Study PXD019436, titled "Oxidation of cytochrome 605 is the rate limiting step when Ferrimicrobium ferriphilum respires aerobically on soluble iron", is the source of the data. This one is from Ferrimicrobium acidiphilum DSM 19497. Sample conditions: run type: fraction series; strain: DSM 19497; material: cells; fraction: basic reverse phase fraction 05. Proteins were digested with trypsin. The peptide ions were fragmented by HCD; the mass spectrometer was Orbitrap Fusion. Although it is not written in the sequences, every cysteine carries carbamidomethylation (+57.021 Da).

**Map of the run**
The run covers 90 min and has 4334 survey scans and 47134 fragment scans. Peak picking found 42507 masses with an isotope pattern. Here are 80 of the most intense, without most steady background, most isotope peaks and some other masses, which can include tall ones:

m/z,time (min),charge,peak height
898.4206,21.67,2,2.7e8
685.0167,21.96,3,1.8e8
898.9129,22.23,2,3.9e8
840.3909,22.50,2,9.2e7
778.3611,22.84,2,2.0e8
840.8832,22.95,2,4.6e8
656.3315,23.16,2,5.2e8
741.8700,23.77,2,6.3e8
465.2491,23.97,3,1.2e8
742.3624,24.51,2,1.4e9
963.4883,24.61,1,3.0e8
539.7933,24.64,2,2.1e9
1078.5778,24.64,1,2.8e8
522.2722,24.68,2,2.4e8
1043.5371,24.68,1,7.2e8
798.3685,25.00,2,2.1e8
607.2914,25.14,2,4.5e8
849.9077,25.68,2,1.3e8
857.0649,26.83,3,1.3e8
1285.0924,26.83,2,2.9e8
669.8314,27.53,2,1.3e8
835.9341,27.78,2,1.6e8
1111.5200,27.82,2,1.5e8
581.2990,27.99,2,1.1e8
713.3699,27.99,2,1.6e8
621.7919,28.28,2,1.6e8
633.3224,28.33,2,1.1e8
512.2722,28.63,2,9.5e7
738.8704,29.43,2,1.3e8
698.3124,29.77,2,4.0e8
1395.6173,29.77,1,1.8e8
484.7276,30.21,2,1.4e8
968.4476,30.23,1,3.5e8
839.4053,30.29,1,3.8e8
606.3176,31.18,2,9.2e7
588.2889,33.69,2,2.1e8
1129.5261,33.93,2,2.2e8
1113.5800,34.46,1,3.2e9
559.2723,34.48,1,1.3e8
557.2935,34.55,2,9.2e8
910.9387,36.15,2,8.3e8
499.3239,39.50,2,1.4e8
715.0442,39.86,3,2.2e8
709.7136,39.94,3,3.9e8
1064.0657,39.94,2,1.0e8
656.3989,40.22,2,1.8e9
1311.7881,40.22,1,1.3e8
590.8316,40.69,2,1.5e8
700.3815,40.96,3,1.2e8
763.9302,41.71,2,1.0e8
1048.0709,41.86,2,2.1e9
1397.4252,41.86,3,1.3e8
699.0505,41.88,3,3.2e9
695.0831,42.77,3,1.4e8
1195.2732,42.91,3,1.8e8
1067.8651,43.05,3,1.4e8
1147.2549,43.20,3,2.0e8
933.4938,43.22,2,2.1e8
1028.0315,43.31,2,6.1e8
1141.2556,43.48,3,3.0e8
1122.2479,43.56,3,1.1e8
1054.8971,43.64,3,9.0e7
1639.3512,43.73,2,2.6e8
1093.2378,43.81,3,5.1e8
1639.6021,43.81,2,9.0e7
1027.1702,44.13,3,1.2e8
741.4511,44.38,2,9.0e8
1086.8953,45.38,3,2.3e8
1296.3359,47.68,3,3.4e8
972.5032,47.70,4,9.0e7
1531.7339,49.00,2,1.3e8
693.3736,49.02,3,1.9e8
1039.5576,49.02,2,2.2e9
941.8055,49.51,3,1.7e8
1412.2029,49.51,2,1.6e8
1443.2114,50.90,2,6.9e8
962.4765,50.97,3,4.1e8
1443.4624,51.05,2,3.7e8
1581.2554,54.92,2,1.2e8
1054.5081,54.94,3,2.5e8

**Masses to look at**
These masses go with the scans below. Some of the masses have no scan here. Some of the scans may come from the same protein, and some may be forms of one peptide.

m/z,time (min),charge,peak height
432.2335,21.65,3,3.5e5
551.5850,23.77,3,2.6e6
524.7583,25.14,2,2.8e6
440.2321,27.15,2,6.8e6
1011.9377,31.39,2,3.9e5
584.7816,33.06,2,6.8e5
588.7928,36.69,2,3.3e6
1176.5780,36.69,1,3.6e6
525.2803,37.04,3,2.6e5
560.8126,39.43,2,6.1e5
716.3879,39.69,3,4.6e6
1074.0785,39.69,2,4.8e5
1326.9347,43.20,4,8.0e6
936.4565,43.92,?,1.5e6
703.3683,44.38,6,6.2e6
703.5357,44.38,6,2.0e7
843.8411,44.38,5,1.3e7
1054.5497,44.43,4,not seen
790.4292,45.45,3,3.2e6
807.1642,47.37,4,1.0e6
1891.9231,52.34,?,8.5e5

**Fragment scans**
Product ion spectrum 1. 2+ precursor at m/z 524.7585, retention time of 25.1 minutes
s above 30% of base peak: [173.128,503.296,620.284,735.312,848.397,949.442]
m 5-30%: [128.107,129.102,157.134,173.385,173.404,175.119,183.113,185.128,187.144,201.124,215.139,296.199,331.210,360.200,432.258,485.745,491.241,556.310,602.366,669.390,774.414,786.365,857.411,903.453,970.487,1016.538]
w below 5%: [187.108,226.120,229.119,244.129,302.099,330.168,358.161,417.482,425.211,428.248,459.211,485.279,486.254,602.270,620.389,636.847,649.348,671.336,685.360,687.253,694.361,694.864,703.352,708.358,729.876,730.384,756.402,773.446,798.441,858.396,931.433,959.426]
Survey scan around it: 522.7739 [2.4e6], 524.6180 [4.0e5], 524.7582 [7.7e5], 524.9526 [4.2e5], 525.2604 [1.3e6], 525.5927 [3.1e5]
Matches:
1. VTLDEMGGAR, near certain, 99%
Source protein: Methylmalonyl-CoA carboxyltransferase 12S subunit (FEAC_22110, A0A0D8FUT2)
Fragment assignments:
mz,ion
173.128,a2
175.119,y1
183.113,b2-H2O
187.144,int(TL-CO)
201.124,b2
215.139,int(TL)
229.119,int(LD)
296.199,b3-H2O
330.168,int(TLD)
358.161,int(LDE)
360.200,y4
459.211,int(TLDE)
491.241,y5
602.270,y6-H2O
620.284,y6
735.312,y7
848.397,y8
931.433,y9-H2O
949.442,y9

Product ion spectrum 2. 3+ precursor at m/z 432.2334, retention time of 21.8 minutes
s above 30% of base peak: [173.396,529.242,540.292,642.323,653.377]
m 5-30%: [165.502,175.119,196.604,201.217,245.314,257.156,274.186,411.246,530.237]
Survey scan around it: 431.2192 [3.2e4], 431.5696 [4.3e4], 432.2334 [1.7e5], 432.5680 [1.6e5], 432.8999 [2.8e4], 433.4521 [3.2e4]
Matches:
1. ERDQLLEHVR, near certain, 99%
Source protein: L-lysine--8-amino-7-oxononanoate transaminase (bioK1, A0A0D8FYE0)
Fragment assignments:
mz,ion
175.119,y1
257.156,y2-NH3
274.186,y2
411.246,y3
529.242,b4
540.292,y4
642.323,b5
653.377,y5

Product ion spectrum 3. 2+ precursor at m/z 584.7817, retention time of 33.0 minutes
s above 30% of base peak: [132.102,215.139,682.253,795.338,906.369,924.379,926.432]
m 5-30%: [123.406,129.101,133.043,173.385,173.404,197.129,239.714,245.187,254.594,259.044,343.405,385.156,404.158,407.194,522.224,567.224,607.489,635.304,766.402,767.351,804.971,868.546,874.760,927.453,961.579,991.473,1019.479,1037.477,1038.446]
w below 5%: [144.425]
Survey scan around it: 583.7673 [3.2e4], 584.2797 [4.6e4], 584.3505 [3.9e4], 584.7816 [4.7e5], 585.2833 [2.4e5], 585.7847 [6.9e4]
Matches:
1. EICDKYDIL, near certain, 99%
Source protein: L-lysine--8-amino-7-oxononanoate transaminase (bioK1, A0A0D8FYE0)
Fragment assignments:
mz,ion
132.102,y1
133.043,C(cam) immonium
215.139,a2
245.187,y2
385.156,b3-H2O
404.158,int(CDK)
407.194,int(DKY)
522.224,int(DKYD)
567.224,int(CDKY)
766.402,y6
906.369,b7-H2O
924.379,b7
926.432,y7

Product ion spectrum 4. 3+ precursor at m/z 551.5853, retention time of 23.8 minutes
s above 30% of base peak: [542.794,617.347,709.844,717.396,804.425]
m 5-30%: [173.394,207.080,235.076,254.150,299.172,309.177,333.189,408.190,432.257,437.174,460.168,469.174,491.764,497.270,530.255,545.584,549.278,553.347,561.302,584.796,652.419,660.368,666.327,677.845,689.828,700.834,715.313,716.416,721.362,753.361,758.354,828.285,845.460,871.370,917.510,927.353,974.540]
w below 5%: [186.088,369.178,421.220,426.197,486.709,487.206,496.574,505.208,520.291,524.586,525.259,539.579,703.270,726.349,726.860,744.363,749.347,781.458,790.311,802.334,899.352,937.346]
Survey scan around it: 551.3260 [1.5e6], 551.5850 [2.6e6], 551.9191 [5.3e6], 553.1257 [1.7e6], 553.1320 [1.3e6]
Matches:
1. M[Oxidation]SSYADHEVPVM[Oxidation]VR, near certain, 99%
Source protein: L-lysine--8-amino-7-oxononanoate transaminase (bioK1, A0A0D8FYE0)
Fragment assignments:
mz,ion
207.080,a2
235.076,b2
309.177,y5++
460.168,b8-H2O++
469.174,b8++
491.764,y8++
520.291,y4
530.255,parent-CH4SO+++
545.584,parent-H2O+++
549.278,y9++
553.347,y5-CH4SO
584.796,y10++
617.347,y5
652.419,y6-CH4SO
666.327,y11++
677.845,y12-CH4SO++
700.834,y12-H2O++
709.844,y12++
716.416,y6
721.362,y13-CH4SO++
753.361,y13++
781.458,y7-CH4SO
845.460,y7
937.346,b8
Another precursor seems to contribute: QGISGVEVSAR [z=2] - b2 186.088, b3 299.172, y3 333.189, y4 432.257, y5 561.302, y6 660.368, y7 717.396, y8 804.425, y9 917.510

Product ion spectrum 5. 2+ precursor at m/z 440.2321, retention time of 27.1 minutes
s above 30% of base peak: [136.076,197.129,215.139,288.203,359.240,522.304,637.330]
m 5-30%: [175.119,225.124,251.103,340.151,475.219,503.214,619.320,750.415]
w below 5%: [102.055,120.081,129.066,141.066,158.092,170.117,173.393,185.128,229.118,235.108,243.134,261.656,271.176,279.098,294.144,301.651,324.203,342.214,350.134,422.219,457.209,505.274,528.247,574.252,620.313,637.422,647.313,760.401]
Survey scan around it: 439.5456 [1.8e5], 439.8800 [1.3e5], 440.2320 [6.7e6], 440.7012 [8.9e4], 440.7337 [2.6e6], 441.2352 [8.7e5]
Matches:
1. ELDYALR, near certain, 99%
Source protein: SnoaL-like domain protein (FEAC_10700, A0A0D8FV33)
Fragment assignments:
mz,ion
102.055,a1
136.076,Y immonium
158.092,y1-NH3
175.119,y1
185.128,int(AL)
215.139,a2
225.124,b2-H2O
229.118,int(LD)
235.108,int(YA)
243.134,b2
251.103,int(DY-CO)
261.656,y4++
271.176,y2-NH3
279.098,int(DY)
288.203,y2
340.151,b3-H2O
342.214,y3-NH3
350.134,int(DYA)
359.240,y3
503.214,b4-H2O
505.274,y4-NH3
522.304,y4
574.252,b5-H2O
619.320,y5-H2O
637.330,y5
750.415,y6

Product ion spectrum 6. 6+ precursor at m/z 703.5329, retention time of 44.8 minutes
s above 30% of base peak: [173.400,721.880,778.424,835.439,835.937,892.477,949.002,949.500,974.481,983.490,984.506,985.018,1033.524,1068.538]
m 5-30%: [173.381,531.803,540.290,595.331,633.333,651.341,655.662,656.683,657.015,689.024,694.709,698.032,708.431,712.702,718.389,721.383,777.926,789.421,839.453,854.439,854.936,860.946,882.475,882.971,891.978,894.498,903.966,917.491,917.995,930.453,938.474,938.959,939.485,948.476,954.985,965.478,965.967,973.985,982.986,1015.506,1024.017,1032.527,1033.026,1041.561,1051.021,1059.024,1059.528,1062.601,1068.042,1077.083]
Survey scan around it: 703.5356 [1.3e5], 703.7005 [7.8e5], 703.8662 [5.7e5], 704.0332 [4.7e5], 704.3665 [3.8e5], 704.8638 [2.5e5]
Matches:
1. EQNSFLHGITFAGHPVSAAVALANLDIFERDQ[Deamidated]LLEHVR, long shot, 35%
2. EQNSFLHGITFAGHPVSAAVALAN[Deamidated]LDIFERDQLLEHVR, long shot, 5%
The fragments leave the site open.
Source protein: L-lysine--8-amino-7-oxononanoate transaminase (bioK1, A0A0D8FYE0), if the peptide is right
Fragment assignments (best match):
mz,ion
540.290,y4
633.333,y15+++
655.662,b19+++
657.015,y16+++
694.709,y17+++
718.389,y18+++
721.880,y11++
778.424,y12++
835.937,y13++
892.477,y14++
938.474,b18-H2O++
938.959,b18-NH3++
949.500,y15++
973.985,b19-H2O++
974.481,b19-NH3++
982.986,b19++
985.018,y16++
1024.017,b20-NH3++
1032.527,b20++
1033.026,b20++ 13C
1033.524,b20++ 13C2
1041.561,y17++
1059.528,b21-NH3++
1068.042,b21++
1077.083,y18++

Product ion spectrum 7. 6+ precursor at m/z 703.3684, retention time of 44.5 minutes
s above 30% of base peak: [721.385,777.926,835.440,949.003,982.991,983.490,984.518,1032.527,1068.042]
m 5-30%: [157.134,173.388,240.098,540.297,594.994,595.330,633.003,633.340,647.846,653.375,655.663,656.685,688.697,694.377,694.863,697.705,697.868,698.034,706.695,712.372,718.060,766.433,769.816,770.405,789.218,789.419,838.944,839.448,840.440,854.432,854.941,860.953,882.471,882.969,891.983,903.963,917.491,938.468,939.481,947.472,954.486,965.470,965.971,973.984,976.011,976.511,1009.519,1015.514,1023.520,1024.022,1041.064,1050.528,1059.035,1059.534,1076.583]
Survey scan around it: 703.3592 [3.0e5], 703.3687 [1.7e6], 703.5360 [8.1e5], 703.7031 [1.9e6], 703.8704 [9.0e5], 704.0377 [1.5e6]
Matches:
1. EQNSFLHGITFAGHPVSAAVALANLDIFERDQLLEHVR, very likely, 90%
Source protein: L-lysine--8-amino-7-oxononanoate transaminase (bioK1, A0A0D8FYE0)
Fragment assignments:
mz,ion
240.098,b2-H2O
540.297,y4
594.994,y14+++
595.330,y14+++ 13C
633.003,y15+++
633.340,y15+++ 13C
647.846,y10++
653.375,y5
655.663,b19+++
656.685,y16+++
694.377,y17+++
712.372,b21+++
718.060,y18+++
721.385,y11++
777.926,y12++
835.440,y13++
882.969,y14-H2O++
891.983,y14++
938.468,b18-H2O++
947.472,b18++
949.003,y15++
973.984,b19-H2O++
976.011,y16-NH3++
976.511,y16-NH3++ 13C
982.991,b19++
983.490,b19++ 13C
984.518,y16++
1023.520,b20-H2O++
1024.022,b20-NH3++
1032.527,b20++
1041.064,y17++
1059.035,b21-H2O++
1059.534,b21-NH3++
1068.042,b21++
1076.583,y18++

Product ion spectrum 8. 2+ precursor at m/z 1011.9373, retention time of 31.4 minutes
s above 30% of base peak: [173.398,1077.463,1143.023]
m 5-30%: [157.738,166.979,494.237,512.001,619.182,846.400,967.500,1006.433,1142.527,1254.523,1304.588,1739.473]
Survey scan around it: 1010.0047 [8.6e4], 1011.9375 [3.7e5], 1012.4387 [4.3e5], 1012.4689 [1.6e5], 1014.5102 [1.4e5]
Matches:
1. AMLDQCNLACADDIEQR, very likely, 90%
Source protein: L-lysine--8-amino-7-oxononanoate transaminase (bioK1, A0A0D8FYE0)
Fragment assignments:
mz,ion
846.400,y7
1006.433,y8
1077.463,y9
1304.588,y11

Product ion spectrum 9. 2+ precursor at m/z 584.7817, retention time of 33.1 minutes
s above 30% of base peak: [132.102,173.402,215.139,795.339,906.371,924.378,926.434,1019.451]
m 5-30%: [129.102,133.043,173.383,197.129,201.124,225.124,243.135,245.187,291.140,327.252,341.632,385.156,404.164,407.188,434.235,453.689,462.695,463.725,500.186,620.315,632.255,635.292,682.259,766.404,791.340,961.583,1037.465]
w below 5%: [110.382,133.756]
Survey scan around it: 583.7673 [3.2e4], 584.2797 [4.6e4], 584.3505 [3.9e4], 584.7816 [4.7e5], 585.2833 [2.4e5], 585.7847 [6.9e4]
Same precursor as scan 3 and at about the same time. Shared peaks include that scan's b7, y1, y2, y6 and y7.
Matches:
1. EICDKYDIL, near certain, 98%
Source protein: L-lysine--8-amino-7-oxononanoate transaminase (bioK1, A0A0D8FYE0)
Fragment assignments:
mz,ion
132.102,y1
133.043,C(cam) immonium
215.139,a2
225.124,b2-H2O
243.135,b2
245.187,y2
385.156,b3-H2O
404.164,int(CDK)
453.689,b7-H2O++
462.695,b7++
463.725,y7++
500.186,b4-H2O
766.404,y6
791.340,b6-H2O
906.371,b7-H2O
924.378,b7
926.434,y7
1019.451,b8-H2O
1037.465,b8

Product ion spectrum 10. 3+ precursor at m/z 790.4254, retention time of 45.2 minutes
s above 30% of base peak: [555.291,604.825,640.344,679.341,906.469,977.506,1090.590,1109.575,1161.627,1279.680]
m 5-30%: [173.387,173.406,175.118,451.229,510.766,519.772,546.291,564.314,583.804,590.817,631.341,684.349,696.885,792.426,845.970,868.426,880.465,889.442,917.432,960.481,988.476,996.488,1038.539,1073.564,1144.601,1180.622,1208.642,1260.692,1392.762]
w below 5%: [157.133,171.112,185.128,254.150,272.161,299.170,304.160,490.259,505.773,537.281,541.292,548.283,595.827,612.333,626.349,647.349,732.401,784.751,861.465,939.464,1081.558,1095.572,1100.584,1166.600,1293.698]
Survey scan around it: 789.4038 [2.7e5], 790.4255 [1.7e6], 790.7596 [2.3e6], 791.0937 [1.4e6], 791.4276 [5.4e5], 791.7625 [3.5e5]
Matches:
1. GITFAGHPVSAAVALANLDIFER, near certain, 99%
Source protein: L-lysine--8-amino-7-oxononanoate transaminase (bioK1, A0A0D8FYE0)
Fragment assignments:
mz,ion
157.133,int(AL-CO)
171.112,b2
175.118,y1
185.128,int(AL)
254.150,b3-H2O
272.161,b3
299.170,int(LAN)
304.160,y2
451.229,y3
510.766,b11-H2O++
519.772,b11++
537.281,y9-NH3++
546.291,b12-H2O++
555.291,b12++
564.314,y4
604.825,b13++
631.341,b14-H2O++
640.344,b14++
679.341,y5
684.349,b7
696.885,b15++
732.401,b16++
784.751,parent-NH3+++
792.426,y6
845.970,b18++
880.465,b9
889.442,y7-NH3
906.469,y7
960.481,y8-NH3
977.506,y8
1038.539,b11
1073.564,y9-NH3
1090.590,y9
1109.575,b12
1144.601,y10-NH3
1161.627,y10
1208.642,b13
1260.692,y11
1279.680,b14
1392.762,b15

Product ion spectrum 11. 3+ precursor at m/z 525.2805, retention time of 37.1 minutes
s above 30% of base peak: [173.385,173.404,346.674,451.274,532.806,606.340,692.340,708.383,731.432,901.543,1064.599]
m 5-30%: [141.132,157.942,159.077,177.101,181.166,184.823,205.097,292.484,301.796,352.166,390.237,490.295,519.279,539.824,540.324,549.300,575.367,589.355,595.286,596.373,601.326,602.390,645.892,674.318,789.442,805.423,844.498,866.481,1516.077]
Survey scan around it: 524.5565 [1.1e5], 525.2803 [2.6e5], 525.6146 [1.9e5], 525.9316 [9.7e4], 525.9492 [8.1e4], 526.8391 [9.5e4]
Matches:
1. GTGFFYGIELVKDK, near certain, 99%
Source protein: L-lysine--8-amino-7-oxononanoate transaminase (bioK1, A0A0D8FYE0)
Fragment assignments:
mz,ion
159.077,b2
177.101,int(GF-CO)
205.097,int(GF)
352.166,int(GFF)
390.237,y3
451.274,y8++
519.279,parent-H2O+++
532.806,y9++
602.390,y5
606.340,y10++
708.383,y12++
731.432,y6
901.543,y8
1064.599,y9

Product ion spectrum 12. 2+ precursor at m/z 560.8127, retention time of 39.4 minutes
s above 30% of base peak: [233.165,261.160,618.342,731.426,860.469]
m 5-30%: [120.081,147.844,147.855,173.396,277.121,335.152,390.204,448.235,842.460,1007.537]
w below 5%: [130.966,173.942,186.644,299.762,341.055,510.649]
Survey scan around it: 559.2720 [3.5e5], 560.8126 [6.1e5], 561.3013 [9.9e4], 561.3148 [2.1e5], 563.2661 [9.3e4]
Matches:
1. LFELGLICR, near certain, 99%
Source protein: L-lysine--8-amino-7-oxononanoate transaminase (bioK1, A0A0D8FYE0)
Fragment assignments:
mz,ion
120.081,F immonium
233.165,a2
261.160,b2
277.121,int(FE)
335.152,y2
390.204,b3
448.235,y3
618.342,y5
731.426,y6
842.460,y7-H2O
860.469,y7
1007.537,y8

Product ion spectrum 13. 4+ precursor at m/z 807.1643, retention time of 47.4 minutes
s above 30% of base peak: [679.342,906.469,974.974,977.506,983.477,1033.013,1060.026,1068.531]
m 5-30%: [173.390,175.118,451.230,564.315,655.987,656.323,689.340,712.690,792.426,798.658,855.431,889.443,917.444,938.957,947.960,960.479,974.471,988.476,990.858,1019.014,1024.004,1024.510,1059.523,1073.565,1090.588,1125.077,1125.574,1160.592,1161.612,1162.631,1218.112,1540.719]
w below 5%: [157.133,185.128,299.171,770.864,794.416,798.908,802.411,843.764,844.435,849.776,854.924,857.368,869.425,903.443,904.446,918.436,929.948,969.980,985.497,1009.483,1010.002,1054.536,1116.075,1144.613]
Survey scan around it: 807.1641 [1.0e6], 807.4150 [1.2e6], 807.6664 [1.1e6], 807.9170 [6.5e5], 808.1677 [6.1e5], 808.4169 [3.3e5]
Matches:
1. EQ[Deamidated]NSFLHGITFAGHPVSAAVALANLDIFER, toss-up, 45%
2. EQN[Deamidated]SFLHGITFAGHPVSAAVALANLDIFER, toss-up, 40%
The fragments leave the site open.
Source protein: L-lysine--8-amino-7-oxononanoate transaminase (bioK1, A0A0D8FYE0)
Fragment assignments (best match):
mz,ion
157.133,int(AL-CO)
175.118,y1
185.128,int(AL)
299.171,int(LAN)
451.230,y3
564.315,y4
655.987,b19+++
656.323,b19+++ 13C
679.342,y5
712.690,b21+++
770.864,b14++
792.426,y6
849.776,b25+++
889.443,y7-NH3
903.443,b17-H2O++
906.469,y7
938.957,b18-H2O++
947.960,b18++
960.479,y8-NH3
974.471,b19-H2O++
974.974,b19-NH3++
977.506,y8
983.477,b19++
1009.483,b9-H2O
1024.004,b20-H2O++
1024.510,b20-H2O++ 13C
1033.013,b20++
1059.523,b21-H2O++
1060.026,b21-NH3++
1068.531,b21++
1073.565,y9-NH3
1090.588,y9
1116.075,b22-H2O++
1125.077,b22++
1125.574,b22++ 13C
1160.592,b23++
1540.719,b14

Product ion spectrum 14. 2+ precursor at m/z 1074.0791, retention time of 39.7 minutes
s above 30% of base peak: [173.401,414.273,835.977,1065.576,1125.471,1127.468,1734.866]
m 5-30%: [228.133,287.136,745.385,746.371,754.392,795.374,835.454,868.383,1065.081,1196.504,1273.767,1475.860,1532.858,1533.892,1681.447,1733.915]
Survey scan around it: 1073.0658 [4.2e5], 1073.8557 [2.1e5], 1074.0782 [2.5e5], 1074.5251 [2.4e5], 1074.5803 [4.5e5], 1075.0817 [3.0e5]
Matches:
1. NLSYHGTTFGALSLTGLPGIK, very likely, 90%
Source protein: L-lysine--8-amino-7-oxononanoate transaminase (bioK1, A0A0D8FYE0)
Fragment assignments:
mz,ion
228.133,b2
414.273,y4
835.454,y17++
1065.081,parent-H2O++
1065.576,parent-NH3++
1273.767,y13
1475.860,y15
1532.858,y16
1733.915,b17

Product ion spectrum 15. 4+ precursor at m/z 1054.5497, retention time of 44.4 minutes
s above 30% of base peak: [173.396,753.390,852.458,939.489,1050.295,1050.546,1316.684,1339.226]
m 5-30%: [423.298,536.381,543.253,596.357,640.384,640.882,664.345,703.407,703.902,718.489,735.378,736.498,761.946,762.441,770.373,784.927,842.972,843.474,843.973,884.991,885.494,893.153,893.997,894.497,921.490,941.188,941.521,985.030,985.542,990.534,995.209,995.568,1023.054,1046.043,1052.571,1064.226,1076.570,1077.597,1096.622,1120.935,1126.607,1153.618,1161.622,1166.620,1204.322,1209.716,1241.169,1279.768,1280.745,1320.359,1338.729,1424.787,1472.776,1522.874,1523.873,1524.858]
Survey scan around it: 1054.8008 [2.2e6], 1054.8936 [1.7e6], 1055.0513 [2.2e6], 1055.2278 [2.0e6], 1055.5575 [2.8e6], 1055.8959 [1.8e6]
Matches:
1. EQNSFLHGITFAGHPVSAAVALANLDIFERDQLLEHVR, toss-up, 60%
Source protein: L-lysine--8-amino-7-oxononanoate transaminase (bioK1, A0A0D8FYE0), if the peptide is right
Fragment assignments:
mz,ion
770.373,b14++
1050.295,parent-NH3++++
1050.546,parent-NH3++++ 13C
1076.570,y18++
1161.622,y20++
1338.729,y24++
1339.226,y24++ 13C

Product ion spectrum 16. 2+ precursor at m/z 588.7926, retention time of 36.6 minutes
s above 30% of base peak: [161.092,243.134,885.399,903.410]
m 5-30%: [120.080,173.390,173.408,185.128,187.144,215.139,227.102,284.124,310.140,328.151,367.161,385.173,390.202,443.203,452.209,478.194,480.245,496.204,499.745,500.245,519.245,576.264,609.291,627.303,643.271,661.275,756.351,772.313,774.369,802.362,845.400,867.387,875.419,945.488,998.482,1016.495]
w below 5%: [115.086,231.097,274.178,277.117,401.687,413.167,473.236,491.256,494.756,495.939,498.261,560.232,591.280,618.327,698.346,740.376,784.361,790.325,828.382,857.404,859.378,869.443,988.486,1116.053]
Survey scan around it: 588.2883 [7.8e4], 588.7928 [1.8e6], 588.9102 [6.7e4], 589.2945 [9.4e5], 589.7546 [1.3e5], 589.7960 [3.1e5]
Matches:
1. IEFEGPETIAA, near certain, 99%
Source protein: L-lysine--8-amino-7-oxononanoate transaminase (bioK1, A0A0D8FYE0)
Fragment assignments:
mz,ion
120.080,F immonium
161.092,y2
185.128,int(IA)
215.139,a2
227.102,int(PE)
231.097,int(ET)
243.134,b2
274.178,y3
277.117,int(EF)
284.124,int(EGP)
310.140,int(PET-H2O)
328.151,int(PET)
385.173,int(GPET)
390.202,b3
413.167,int(EGPE)
519.245,b4
576.264,b5
774.369,a7
802.362,b7
875.419,a8
885.399,b8-H2O
903.410,b8
998.482,b9-H2O
1016.495,b9

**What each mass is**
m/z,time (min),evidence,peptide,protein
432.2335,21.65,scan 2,ERDQLLEHVR,bioK1
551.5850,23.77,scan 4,M[Oxidation]SSYADHEVPVM[Oxidation]VR,bioK1
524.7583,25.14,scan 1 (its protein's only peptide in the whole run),VTLDEMGGAR,Methylmalonyl-CoA carboxyltransferase 12S subunit (A0A0D8FUT2) (rests on one peptide)
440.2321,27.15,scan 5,ELDYALR,SnoaL-like domain protein (A0A0D8FV33)
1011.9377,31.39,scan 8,AMLDQCNLACADDIEQR,bioK1
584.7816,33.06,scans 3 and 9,EICDKYDIL,bioK1
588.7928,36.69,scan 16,IEFEGPETIAA,bioK1
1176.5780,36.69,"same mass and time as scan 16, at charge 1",IEFEGPETIAA,bioK1
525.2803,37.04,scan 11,GTGFFYGIELVKDK,bioK1
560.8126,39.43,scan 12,LFELGLICR,bioK1
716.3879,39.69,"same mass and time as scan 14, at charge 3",NLSYHGTTFGALSLTGLPGIK,bioK1
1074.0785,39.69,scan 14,NLSYHGTTFGALSLTGLPGIK,bioK1
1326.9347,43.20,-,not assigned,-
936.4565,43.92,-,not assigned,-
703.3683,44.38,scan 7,EQNSFLHGITFAGHPVSAAVALANLDIFERDQLLEHVR,bioK1
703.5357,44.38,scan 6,EQNSFLHGITFAGHPVSAAVALANLDIFERDQ[Deamidated]LLEHVR (only a guess),"bioK1, if the peptide is right"
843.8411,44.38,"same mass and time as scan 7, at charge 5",EQNSFLHGITFAGHPVSAAVALANLDIFERDQLLEHVR,bioK1
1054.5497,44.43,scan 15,EQNSFLHGITFAGHPVSAAVALANLDIFERDQLLEHVR (uncertain),"bioK1, if the peptide is right"
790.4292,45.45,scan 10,GITFAGHPVSAAVALANLDIFER,bioK1
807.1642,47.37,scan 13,EQ[Deamidated]NSFLHGITFAGHPVSAAVALANLDIFER (site uncertain),bioK1
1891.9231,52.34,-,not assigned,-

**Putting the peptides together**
- Scans 2, 3, 4, 7, 8, 9, 10, 11, 12, 13, 14 and 16: 11 peptides of L-lysine--8-amino-7-oxononanoate transaminase (bioK1, A0A0D8FYE0). These scans cover residues 21-34, 145-165, 190-217, 242-250, 308-345, 369-382 and 405-413 of its 453 residues. Scans 6 and 15 may belong here too.